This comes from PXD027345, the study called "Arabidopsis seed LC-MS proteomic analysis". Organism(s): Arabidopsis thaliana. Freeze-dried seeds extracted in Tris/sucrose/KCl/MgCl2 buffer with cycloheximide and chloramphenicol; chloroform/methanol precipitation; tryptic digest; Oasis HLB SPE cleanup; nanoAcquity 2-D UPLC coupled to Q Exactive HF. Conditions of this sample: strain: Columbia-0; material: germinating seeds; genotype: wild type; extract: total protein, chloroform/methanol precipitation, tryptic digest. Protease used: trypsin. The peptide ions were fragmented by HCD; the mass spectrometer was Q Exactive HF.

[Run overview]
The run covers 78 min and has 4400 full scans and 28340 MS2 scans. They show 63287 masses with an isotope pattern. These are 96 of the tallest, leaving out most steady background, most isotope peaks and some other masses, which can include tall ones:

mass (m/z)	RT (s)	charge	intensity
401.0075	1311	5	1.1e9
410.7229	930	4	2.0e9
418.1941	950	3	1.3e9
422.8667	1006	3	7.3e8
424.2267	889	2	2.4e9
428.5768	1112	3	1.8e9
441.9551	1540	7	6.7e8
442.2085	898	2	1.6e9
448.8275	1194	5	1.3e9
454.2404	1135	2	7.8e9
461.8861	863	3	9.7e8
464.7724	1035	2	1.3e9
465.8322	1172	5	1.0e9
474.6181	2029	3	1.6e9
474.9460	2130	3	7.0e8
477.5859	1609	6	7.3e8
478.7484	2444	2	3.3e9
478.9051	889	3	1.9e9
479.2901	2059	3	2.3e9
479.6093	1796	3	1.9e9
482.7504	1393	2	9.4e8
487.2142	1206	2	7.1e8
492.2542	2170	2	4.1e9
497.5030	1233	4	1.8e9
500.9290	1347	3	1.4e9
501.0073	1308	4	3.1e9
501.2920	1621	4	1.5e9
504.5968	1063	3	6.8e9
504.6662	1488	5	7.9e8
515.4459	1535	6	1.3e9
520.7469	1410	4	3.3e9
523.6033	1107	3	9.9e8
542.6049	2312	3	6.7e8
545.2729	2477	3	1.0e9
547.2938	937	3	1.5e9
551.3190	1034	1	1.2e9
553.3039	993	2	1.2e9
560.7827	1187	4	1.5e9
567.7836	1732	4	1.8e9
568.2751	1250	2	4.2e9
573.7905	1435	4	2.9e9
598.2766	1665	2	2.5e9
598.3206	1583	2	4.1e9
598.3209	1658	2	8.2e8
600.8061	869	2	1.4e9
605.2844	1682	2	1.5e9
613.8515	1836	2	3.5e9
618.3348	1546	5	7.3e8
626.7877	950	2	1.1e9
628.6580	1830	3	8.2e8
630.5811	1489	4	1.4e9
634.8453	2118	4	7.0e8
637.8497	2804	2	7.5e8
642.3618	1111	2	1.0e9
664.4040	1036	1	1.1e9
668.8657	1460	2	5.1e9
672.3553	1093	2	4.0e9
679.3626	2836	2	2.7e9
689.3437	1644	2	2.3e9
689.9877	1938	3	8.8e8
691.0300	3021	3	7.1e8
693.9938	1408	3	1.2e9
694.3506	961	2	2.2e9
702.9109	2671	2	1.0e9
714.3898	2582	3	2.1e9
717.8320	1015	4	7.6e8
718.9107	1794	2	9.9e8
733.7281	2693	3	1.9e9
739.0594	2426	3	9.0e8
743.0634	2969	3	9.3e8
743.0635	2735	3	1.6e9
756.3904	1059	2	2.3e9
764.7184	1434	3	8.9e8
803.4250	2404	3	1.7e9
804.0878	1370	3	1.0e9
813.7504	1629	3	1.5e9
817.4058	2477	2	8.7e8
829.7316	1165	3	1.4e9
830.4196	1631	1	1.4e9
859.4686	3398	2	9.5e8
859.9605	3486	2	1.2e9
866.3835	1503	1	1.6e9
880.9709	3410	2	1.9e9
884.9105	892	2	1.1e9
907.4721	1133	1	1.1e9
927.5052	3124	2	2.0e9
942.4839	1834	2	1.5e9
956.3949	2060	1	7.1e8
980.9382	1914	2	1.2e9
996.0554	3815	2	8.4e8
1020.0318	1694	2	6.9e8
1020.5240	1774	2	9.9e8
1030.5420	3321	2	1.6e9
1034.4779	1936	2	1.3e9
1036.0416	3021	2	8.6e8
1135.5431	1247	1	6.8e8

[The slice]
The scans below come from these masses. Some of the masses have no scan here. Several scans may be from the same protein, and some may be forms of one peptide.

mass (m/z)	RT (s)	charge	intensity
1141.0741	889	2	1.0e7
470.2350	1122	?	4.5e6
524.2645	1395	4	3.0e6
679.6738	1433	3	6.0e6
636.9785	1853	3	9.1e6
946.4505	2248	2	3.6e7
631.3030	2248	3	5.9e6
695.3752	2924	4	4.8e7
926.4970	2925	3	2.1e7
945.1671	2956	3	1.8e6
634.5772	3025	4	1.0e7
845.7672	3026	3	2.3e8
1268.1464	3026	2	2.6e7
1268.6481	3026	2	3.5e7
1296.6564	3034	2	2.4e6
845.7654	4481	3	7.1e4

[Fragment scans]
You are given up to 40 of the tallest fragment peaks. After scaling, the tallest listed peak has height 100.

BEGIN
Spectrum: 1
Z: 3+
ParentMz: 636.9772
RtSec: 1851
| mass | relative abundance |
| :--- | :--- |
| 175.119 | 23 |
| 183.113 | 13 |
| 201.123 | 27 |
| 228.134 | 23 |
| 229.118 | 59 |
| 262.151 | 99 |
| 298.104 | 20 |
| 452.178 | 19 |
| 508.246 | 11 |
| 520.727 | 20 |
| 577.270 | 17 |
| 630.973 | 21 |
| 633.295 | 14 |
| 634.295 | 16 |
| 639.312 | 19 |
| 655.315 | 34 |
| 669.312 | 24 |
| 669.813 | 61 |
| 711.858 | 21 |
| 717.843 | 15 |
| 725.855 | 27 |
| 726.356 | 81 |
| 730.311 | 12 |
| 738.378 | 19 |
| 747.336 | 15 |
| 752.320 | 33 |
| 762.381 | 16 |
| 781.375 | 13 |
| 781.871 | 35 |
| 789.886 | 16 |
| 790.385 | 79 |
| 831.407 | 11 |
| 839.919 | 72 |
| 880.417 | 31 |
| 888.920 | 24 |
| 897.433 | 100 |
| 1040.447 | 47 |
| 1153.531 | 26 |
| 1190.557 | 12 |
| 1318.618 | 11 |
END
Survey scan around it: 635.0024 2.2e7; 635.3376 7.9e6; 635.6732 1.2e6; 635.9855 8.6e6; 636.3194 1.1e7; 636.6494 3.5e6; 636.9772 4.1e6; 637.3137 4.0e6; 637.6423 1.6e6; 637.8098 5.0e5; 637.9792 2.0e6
ID: QGEATLGVIC(+57.02)KDEFGER
P(correct): 0.99
Source protein: Vicilin-like seed storage protein At2g28490 (At2g28490, Q9SK09)
Peaks accounted for:
y(1)	175.119
b(3)-NH3	298.104
y(8)(2+)	520.727
y(9)(2+)	577.270
precursor-H2O(3+)	630.973
b(7)-H2O	639.312
y(11)(2+)	655.315
y(12)(2+)	711.858
b(8)-H2O	738.378
y(6)	752.320
y(13)(2+)	762.381
y(7)	880.417
y(8)	1040.447
y(9)	1153.531

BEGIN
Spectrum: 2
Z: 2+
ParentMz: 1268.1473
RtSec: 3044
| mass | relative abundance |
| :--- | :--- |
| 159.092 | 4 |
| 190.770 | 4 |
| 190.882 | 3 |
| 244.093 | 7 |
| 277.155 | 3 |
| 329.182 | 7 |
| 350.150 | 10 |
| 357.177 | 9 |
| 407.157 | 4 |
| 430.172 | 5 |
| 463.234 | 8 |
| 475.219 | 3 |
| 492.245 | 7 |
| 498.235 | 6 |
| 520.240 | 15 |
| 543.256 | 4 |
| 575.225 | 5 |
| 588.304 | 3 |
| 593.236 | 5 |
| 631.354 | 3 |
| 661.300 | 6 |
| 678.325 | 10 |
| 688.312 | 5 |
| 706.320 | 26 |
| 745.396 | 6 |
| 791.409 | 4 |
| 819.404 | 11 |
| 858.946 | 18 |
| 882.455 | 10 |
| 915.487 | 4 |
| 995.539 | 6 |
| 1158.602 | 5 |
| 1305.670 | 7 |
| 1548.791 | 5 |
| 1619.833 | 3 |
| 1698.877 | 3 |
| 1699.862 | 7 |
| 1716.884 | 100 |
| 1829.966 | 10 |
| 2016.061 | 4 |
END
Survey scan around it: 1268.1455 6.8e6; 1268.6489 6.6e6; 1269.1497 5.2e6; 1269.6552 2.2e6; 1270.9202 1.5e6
ID: AGDIYWIPAGSVFYLHNTGLGQR
P(correct): 0.99
Source protein: Vicilin-like seed storage protein At2g28490 (At2g28490, Q9SK09)
Peaks accounted for:
immonium W	159.092
b(3)	244.093
IY internal	277.155
a(4)	329.182
YW internal	350.150
b(4)	357.177
IYW internal	463.234
a(5)	492.245
b(5)	520.240
y(6)	631.354
a(6)	678.325
b(6)-H2O	688.312
b(6)	706.320
y(7)	745.396
a(7)	791.409
b(7)	819.404
y(16)(2+)	858.946
y(8)	882.455
y(17)(2+)	915.487
y(9)	995.539
y(10)	1158.602
y(11)	1305.670
y(14)	1548.791
y(15)	1619.833
y(16)-H2O	1698.877
y(16)-NH3	1699.862
y(16)	1716.884
y(17)	1829.966
y(18)	2016.061

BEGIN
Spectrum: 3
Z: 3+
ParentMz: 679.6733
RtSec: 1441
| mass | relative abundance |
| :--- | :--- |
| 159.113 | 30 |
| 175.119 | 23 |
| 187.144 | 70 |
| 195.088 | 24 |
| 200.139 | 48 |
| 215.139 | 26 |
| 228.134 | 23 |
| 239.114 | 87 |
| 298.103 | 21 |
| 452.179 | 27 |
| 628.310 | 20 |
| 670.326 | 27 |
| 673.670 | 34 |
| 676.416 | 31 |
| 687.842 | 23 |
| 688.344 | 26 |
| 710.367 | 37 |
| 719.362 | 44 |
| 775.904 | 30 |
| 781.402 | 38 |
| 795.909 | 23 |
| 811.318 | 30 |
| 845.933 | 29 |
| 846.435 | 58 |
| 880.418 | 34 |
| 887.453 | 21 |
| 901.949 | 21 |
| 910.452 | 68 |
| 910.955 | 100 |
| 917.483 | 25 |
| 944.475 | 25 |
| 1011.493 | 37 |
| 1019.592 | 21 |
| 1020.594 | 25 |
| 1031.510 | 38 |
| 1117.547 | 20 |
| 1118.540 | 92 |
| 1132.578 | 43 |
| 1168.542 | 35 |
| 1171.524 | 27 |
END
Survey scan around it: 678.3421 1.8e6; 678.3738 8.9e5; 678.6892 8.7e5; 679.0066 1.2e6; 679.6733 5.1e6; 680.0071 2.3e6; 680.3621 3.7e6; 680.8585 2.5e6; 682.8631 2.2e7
Relative to scan 1, the neutral mass is about 128.09 Da heavier. Moved by the same mass, divided by the ion's charge: that scan's y(6) to 880.418 (y(7) here), y(8) to 1168.542 (y(9) here), y(11)(2+) to 719.362 (y(12)(2+) here), y(12)(2+) to 775.904 (y(13)(2+) here).
ID: QGEATLGVIC(+57.02)KDEFGERK
P(correct): 0.60
Source protein: Vicilin-like seed storage protein At2g28490 (At2g28490, Q9SK09), if the peptide is right
Peaks accounted for:
b(3)-NH3	298.103
b(12)-NH3(2+)	628.310
precursor-H2O(3+)	673.670
y(12)-H2O(2+)	710.367
y(12)(2+)	719.362
y(13)(2+)	775.904
y(7)	880.418
b(10)-H2O	1011.493
y(9)	1168.542

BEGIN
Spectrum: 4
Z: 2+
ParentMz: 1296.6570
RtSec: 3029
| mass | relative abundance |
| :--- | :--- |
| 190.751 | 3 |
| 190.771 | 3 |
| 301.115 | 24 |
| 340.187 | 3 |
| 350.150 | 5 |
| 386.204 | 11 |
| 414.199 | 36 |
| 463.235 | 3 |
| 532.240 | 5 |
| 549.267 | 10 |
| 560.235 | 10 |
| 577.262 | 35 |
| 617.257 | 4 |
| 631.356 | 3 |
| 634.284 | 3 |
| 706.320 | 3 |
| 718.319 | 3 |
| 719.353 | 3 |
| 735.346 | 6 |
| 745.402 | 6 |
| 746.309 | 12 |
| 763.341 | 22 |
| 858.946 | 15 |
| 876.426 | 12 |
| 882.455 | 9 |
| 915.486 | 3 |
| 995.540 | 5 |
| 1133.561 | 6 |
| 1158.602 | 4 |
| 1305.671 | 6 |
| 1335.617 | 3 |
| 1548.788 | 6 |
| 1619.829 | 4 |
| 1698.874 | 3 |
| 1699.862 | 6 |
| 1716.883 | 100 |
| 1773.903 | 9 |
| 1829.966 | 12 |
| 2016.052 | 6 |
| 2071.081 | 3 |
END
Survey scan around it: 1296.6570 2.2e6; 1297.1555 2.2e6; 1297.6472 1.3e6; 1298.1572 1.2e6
Against scan 2, the neutral mass is about 57.02 Da heavier. Recurring here: scan 2's y(11), y(14), y(15), y(16), y(16)(2+), y(17), y(17)(2+) and y(18). Moved by the same mass: scan 2's b(3) to 301.115, b(4) to 414.199, b(5) to 577.262, b(6) to 763.341, b(7) to 876.426.
ID: (+57.02)-AGDIYWIPAGSVFYLHNTGLGQR
P(correct): 0.70
Source protein: Vicilin-like seed storage protein At2g28490 (At2g28490, Q9SK09), if the peptide is right
Peaks accounted for:
b(3)	301.115
YW internal	350.150
a(4)	386.204
b(4)	414.199
IYW internal	463.235
a(5)	549.267
b(5)	577.262
y(6)	631.356
a(6)	735.346
y(7)	745.402
b(6)	763.341
y(16)(2+)	858.946
b(7)	876.426
y(8)	882.455
y(17)(2+)	915.486
y(9)	995.540
y(10)	1158.602
y(11)	1305.671
y(14)	1548.788
y(15)	1619.829
y(16)-H2O	1698.874
y(16)-NH3	1699.862
y(16)	1716.883
y(17)	1829.966
y(18)	2016.052

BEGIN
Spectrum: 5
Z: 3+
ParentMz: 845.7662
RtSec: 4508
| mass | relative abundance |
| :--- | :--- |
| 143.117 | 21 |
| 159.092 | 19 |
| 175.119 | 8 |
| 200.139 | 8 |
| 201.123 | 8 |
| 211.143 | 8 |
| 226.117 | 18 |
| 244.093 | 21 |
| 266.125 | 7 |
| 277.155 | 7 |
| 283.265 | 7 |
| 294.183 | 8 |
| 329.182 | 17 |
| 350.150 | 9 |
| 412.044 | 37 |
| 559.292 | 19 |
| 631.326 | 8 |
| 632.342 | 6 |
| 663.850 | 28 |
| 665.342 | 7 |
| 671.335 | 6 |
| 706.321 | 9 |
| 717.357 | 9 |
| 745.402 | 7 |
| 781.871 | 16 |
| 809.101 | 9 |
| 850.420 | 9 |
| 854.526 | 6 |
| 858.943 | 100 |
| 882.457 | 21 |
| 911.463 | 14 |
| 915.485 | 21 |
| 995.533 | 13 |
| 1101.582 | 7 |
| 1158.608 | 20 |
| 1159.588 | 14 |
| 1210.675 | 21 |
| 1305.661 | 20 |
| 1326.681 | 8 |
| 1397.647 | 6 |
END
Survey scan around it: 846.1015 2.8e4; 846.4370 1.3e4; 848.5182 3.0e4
Same neutral mass as scan 2, in a different charge state, but 24 min later. Recurring here: that scan's b(6), y(7), y(8), y(9), y(10), y(11), y(16)(2+) and y(17)(2+).
ID: AGDIYWIPAGSVFYLHNTGLGQR
P(correct): 0.90
Source protein: Vicilin-like seed storage protein At2g28490 (At2g28490, Q9SK09)
Peaks accounted for:
immonium W	159.092
y(1)	175.119
IP internal	211.143
PAG internal	226.117
b(3)	244.093
IY internal	277.155
TGLG internal	329.182
YW internal	350.150
b(6)	706.321
y(7)	745.402
y(16)-NH3(2+)	850.420
y(16)(2+)	858.943
y(8)	882.457
y(17)(2+)	915.485
y(9)	995.533
y(10)	1158.608
y(11)	1305.661

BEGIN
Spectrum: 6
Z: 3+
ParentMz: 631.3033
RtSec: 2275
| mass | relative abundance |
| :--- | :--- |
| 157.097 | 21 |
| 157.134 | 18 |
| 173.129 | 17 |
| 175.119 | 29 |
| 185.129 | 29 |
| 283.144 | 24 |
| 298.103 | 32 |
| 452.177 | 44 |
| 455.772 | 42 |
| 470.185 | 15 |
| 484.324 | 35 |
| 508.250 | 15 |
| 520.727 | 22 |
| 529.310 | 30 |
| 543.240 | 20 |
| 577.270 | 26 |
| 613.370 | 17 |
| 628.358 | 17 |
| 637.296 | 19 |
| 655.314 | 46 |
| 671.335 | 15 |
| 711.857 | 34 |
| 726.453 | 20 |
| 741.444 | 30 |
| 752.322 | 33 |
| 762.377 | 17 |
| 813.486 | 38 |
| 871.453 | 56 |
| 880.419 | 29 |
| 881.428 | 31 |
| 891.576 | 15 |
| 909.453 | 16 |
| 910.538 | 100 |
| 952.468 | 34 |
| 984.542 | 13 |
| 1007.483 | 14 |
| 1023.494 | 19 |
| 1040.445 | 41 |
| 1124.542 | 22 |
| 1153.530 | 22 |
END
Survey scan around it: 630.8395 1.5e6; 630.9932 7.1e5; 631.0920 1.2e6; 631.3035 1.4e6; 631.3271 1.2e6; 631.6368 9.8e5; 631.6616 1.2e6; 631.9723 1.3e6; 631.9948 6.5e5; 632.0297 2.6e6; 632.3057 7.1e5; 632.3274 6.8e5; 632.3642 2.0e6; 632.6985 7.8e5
Relative to scan 1, the neutral mass is about 17.02 Da lighter. The peaks in common include scan 1's y(7), y(8), y(8)(2+), y(9), y(9)(2+), y(11)(2+), y(12)(2+) and y(13)(2+).
ID: (-17.03)-QGEATLGVIC(+57.02)KDEFGER
P(correct): 0.99
Source protein: Vicilin-like seed storage protein At2g28490 (At2g28490, Q9SK09)
Peaks accounted for:
y(1)	175.119
b(3)	298.103
b(5)-H2O	452.177
b(5)	470.185
y(4)	508.250
y(8)(2+)	520.727
y(9)(2+)	577.270
y(5)	637.296
y(11)(2+)	655.314
y(12)(2+)	711.857
y(6)	752.322
y(13)(2+)	762.377
y(7)	880.419
y(7) 13C	881.428
y(8)	1040.445
y(9)	1153.530
Likely co-fragmented peptide: SLKPTATGDIPSLEPVLR, charge 3, m/z 632.03; its peaks: y(4) 484.324, y(5) 613.370, y(6) 726.453, y(7) 813.486, b(9) 871.453, y(8) 910.538, b(10) 984.542

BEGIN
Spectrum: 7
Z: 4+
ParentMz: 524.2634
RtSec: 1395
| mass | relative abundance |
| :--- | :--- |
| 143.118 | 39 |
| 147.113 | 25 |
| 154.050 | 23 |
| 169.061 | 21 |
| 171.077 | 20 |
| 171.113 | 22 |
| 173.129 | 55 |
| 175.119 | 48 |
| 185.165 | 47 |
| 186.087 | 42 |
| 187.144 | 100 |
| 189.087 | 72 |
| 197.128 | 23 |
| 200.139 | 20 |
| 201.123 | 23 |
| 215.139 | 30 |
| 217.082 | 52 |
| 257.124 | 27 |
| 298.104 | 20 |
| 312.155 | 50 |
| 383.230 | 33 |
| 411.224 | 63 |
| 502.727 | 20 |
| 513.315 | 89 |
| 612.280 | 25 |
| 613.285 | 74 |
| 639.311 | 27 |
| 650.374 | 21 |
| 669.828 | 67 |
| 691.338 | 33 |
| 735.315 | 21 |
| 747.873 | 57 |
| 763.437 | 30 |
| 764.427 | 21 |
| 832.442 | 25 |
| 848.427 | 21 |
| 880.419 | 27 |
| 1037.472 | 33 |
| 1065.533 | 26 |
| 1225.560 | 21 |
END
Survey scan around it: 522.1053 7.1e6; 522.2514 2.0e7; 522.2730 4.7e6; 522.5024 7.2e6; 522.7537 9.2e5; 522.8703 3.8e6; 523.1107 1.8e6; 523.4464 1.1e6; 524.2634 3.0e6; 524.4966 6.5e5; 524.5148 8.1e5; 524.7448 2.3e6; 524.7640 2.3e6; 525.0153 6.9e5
ID: QGEATLGVIC(+57.02)K(+57.02)DEFGERK
P(correct): 0.40
Source protein: Vicilin-like seed storage protein At2g28490 (At2g28490, Q9SK09), if the peptide is right
Peaks accounted for:
y(1)	147.113
b(2)-NH3	169.061
b(2)	186.087
b(3)-NH3	298.104
y(9)(2+)	613.285
b(7)-H2O	639.311
y(10)(2+)	669.828
y(12)(2+)	747.873
y(7)	880.419
y(8)	1065.533
y(9)	1225.560

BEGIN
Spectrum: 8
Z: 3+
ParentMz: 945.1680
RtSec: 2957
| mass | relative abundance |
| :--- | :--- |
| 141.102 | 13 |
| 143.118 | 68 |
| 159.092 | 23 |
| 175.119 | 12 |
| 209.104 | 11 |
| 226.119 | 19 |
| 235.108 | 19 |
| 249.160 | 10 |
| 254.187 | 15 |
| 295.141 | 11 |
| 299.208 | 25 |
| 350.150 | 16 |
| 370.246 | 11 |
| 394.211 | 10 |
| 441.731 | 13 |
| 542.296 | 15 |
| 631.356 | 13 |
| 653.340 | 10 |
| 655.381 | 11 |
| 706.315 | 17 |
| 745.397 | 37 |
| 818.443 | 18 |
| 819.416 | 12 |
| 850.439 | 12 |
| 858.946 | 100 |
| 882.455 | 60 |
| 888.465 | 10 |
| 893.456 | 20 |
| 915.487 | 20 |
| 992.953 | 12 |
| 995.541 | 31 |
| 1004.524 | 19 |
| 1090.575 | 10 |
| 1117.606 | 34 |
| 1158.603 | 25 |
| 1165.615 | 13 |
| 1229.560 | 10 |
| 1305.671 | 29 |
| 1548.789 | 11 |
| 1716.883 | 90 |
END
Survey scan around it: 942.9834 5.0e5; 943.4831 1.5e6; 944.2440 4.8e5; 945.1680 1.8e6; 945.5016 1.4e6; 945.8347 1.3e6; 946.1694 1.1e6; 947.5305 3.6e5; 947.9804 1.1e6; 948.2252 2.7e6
Compared with scan 2, the neutral mass is about 298.20 Da heavier. Shared peaks include scan 2's y(8), y(9), y(10), y(11), y(14), y(16), y(16)(2+) and y(17)(2+). Shifted by that mass: that scan's b(3) to 542.296 (b(5) here), b(4) to 655.381 (b(6) here), b(5) to 818.443 (b(7) here), b(6) to 1004.524 (b(8) here), b(7) to 1117.606 (b(9) here).
ID: (+57.02)-LKAGDIYWIPAGSVFYLHNTGLGQR
P(correct): 0.50
Next best: LK(+57.02)AGDIYWIPAGSVFYLHNTGLGQR 0.20
Localization is not certain.
Source protein: Vicilin-like seed storage protein At2g28490 (At2g28490, Q9SK09), if the peptide is right
Peaks accounted for, taking the likeliest candidate:
b(2)-H2O(2+)	141.102
a(1)	143.118
immonium W	159.092
y(1)	175.119
PAG internal	226.119
b(2)	299.208
YW internal	350.150
b(3)	370.246
y(8)(2+)	441.731
b(5)	542.296
y(6)	631.356
y(11)(2+)	653.340
b(6)	655.381
y(7)	745.397
b(7)	818.443
y(16)-NH3(2+)	850.439
y(16)(2+)	858.946
y(8)	882.455
y(24)(3+)	888.465
y(17)(2+)	915.487
y(9)	995.541
b(8)	1004.524
b(9)	1117.606
y(10)	1158.603
y(11)	1305.671
y(14)	1548.789
y(16)	1716.883

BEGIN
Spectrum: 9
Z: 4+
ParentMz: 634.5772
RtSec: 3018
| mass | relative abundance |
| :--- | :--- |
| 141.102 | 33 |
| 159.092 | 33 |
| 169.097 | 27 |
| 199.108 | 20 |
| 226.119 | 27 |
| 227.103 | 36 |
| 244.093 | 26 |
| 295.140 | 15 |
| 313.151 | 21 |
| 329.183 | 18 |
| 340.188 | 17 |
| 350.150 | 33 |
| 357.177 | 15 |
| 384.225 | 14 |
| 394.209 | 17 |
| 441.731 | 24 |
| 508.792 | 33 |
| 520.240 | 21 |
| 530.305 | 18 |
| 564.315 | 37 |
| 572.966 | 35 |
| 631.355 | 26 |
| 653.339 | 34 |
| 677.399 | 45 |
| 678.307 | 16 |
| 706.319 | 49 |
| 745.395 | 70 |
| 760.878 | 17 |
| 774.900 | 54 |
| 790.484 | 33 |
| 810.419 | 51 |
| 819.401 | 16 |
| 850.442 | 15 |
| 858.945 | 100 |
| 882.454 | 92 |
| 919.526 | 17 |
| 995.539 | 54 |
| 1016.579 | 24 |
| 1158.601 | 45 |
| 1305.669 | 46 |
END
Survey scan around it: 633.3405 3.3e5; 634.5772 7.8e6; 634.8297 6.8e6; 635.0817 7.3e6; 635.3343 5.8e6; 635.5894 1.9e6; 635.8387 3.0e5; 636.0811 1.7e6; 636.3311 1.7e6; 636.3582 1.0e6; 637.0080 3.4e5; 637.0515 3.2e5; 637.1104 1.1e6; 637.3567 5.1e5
The same neutral mass as scan 2, at another charge and at about the same time. Recurring here: that scan's b(7), y(6), y(7), y(8), y(9), y(10), y(11) and y(16)(2+).
ID: AGDIYWIPAGSVFYLHNTGLGQR
P(correct): 0.99
Source protein: Vicilin-like seed storage protein At2g28490 (At2g28490, Q9SK09)
Peaks accounted for:
PA-CO internal	141.102
immonium W	159.092
PA internal	169.097
PAG internal	226.119
b(3)	244.093
PAGS internal	313.151
a(4)	329.183
YW internal	350.150
b(4)	357.177
y(8)(2+)	441.731
b(5)	520.240
y(5)	530.305
y(16)(3+)	572.966
y(6)	631.355
y(11)(2+)	653.339
b(6)	706.319
y(7)	745.395
y(14)(2+)	774.900
y(15)(2+)	810.419
b(7)	819.401
y(16)(2+)	858.945
y(8)	882.454
y(9)	995.539
y(10)	1158.601
y(11)	1305.669

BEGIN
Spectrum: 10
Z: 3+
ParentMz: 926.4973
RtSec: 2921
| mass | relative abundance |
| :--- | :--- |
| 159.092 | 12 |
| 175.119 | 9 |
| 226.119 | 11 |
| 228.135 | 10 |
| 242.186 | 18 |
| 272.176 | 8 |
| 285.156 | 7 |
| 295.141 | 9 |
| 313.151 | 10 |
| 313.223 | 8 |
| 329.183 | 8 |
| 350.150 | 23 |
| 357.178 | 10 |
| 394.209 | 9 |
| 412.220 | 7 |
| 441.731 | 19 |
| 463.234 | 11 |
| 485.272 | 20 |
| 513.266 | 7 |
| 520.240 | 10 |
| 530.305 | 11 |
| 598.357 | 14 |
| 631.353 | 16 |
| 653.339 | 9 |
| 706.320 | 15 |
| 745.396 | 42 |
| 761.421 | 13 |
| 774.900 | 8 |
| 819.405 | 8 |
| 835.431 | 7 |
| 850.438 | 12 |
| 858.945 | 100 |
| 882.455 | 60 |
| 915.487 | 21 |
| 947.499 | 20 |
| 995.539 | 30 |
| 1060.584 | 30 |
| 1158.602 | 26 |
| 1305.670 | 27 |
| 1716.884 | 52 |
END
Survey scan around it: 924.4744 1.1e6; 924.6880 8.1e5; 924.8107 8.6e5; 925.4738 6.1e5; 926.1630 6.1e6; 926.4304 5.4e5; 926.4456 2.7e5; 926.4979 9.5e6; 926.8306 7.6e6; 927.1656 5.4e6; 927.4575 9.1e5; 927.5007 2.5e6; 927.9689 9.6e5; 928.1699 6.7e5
ID: LKAGDIYWIPAGSVFYLHNTGLGQR as its M+1 isotope
P(correct): 0.99
Source protein: Vicilin-like seed storage protein At2g28490 (At2g28490, Q9SK09)
Peaks accounted for:
immonium W	159.092
y(1)	175.119
PAG internal	226.119
GLG internal	228.135
b(2)	242.186
PAGS internal	313.151
b(3)	313.223
TGLG internal	329.183
YW internal	350.150
AGDI internal	357.178
PAGSV internal	412.220
y(8)(2+)	441.731
IYW internal	463.234
b(5)	485.272
y(5)	530.305
b(6)	598.357
y(6)	631.353
y(11)(2+)	653.339
y(7)	745.396
b(7)	761.421
y(14)(2+)	774.900
y(16)-NH3(2+)	850.438
y(16)(2+)	858.945
y(8)	882.455
y(17)(2+)	915.487
b(8)	947.499
y(9)	995.539
b(9)	1060.584
y(10)	1158.602
y(11)	1305.670
y(16)	1716.884

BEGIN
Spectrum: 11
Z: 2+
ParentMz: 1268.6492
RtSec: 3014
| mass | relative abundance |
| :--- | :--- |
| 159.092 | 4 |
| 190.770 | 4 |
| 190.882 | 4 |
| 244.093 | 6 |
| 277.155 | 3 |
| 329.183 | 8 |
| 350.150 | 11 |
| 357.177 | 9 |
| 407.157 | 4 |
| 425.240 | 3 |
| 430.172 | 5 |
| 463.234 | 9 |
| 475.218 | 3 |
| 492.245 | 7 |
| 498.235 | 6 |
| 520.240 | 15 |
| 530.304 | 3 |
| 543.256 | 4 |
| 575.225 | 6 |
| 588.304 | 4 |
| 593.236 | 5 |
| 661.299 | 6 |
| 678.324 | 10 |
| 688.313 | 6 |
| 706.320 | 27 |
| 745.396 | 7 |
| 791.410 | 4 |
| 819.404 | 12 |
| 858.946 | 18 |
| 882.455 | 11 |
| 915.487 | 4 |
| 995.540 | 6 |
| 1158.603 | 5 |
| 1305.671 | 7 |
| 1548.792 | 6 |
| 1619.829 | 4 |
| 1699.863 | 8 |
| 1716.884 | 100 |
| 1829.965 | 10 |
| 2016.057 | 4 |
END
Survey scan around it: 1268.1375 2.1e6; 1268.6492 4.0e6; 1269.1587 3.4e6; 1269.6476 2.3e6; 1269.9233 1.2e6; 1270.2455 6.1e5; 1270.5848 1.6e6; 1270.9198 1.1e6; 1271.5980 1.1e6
ID: AGDIYWIPAGSVFYLHNTGLGQR as its M+1 isotope
P(correct): 0.99
Source protein: Vicilin-like seed storage protein At2g28490 (At2g28490, Q9SK09)
Peaks accounted for:
immonium W	159.092
b(3)	244.093
IY internal	277.155
a(4)	329.183
YW internal	350.150
b(4)	357.177
IYW internal	463.234
a(5)	492.245
b(5)	520.240
y(5)	530.304
a(6)	678.324
b(6)-H2O	688.313
b(6)	706.320
y(7)	745.396
a(7)	791.410
b(7)	819.404
y(16)(2+)	858.946
y(8)	882.455
y(17)(2+)	915.487
y(9)	995.540
y(10)	1158.603
y(11)	1305.671
y(14)	1548.792
y(15)	1619.829
y(16)-NH3	1699.863
y(16)	1716.884
y(17)	1829.965
y(18)	2016.057

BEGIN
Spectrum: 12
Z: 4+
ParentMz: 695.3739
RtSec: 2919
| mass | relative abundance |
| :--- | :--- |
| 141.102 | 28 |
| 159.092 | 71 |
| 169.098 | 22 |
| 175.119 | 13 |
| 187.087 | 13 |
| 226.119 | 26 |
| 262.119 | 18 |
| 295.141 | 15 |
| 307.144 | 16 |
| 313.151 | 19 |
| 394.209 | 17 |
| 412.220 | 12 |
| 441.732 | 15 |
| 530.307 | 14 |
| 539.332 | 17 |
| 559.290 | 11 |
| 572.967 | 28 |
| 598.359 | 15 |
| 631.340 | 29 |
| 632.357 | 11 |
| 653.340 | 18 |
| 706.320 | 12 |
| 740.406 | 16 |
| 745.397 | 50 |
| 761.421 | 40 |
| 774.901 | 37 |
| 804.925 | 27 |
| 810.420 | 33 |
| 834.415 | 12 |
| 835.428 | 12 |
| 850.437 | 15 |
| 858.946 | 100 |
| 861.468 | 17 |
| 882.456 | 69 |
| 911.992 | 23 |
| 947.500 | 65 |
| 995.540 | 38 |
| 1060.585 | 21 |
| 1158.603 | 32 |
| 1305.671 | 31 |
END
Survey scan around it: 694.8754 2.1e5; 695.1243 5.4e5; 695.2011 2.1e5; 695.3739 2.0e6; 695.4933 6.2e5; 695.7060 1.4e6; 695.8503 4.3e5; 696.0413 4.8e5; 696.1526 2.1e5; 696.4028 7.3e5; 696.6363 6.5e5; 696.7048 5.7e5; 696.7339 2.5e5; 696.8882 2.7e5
ID: LKAGDIYWIPAGSVFYLHNTGLGQR as its M+2 isotope
P(correct): 0.99
Source protein: Vicilin-like seed storage protein At2g28490 (At2g28490, Q9SK09)
Peaks accounted for:
PA-CO internal	141.102
immonium W	159.092
PA internal	169.098
y(1)	175.119
PAG internal	226.119
PAGS internal	313.151
PAGSV internal	412.220
y(8)(2+)	441.732
y(5)	530.307
PAGSVF internal	559.290
y(16)(3+)	572.967
b(6)	598.359
y(11)(2+)	653.340
y(7)	745.397
b(7)	761.421
y(14)(2+)	774.901
y(15)(2+)	810.420
y(16)-NH3(2+)	850.437
y(16)(2+)	858.946
y(8)	882.456
b(8)	947.500
y(9)	995.540
b(9)	1060.585
y(10)	1158.603
y(11)	1305.671

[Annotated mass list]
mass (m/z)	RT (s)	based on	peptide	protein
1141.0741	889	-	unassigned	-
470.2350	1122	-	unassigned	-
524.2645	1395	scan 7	QGEATLGVIC(+57.02)K(+57.02)DEFGERK (only a guess)	At2g28490, if the peptide is right
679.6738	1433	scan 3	QGEATLGVIC(+57.02)KDEFGERK (uncertain)	At2g28490, if the peptide is right
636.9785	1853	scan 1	QGEATLGVIC(+57.02)KDEFGER	At2g28490
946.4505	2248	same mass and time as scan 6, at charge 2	(-17.03)-QGEATLGVIC(+57.02)KDEFGER	At2g28490
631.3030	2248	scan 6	(-17.03)-QGEATLGVIC(+57.02)KDEFGER	At2g28490
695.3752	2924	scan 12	LKAGDIYWIPAGSVFYLHNTGLGQR as its M+2 isotope	At2g28490
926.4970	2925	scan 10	LKAGDIYWIPAGSVFYLHNTGLGQR as its M+1 isotope	At2g28490
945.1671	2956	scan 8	(+57.02)-LKAGDIYWIPAGSVFYLHNTGLGQR (uncertain)	At2g28490, if the peptide is right
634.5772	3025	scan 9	AGDIYWIPAGSVFYLHNTGLGQR	At2g28490
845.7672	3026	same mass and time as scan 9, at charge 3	AGDIYWIPAGSVFYLHNTGLGQR	At2g28490
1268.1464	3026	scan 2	AGDIYWIPAGSVFYLHNTGLGQR	At2g28490
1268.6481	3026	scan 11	AGDIYWIPAGSVFYLHNTGLGQR as its M+1 isotope	At2g28490
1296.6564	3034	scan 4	(+57.02)-AGDIYWIPAGSVFYLHNTGLGQR (uncertain)	At2g28490, if the peptide is right
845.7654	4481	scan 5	AGDIYWIPAGSVFYLHNTGLGQR	At2g28490

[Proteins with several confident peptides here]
- Scans 1, 2, 5, 6, 9, 10, 11 and 12: 3 peptides of Vicilin-like seed storage protein At2g28490 (At2g28490, Q9SK09). These scans cover residues 145-161 and 163-187 of its 511 residues. Scans 3, 4, 7 and 8 may belong here too.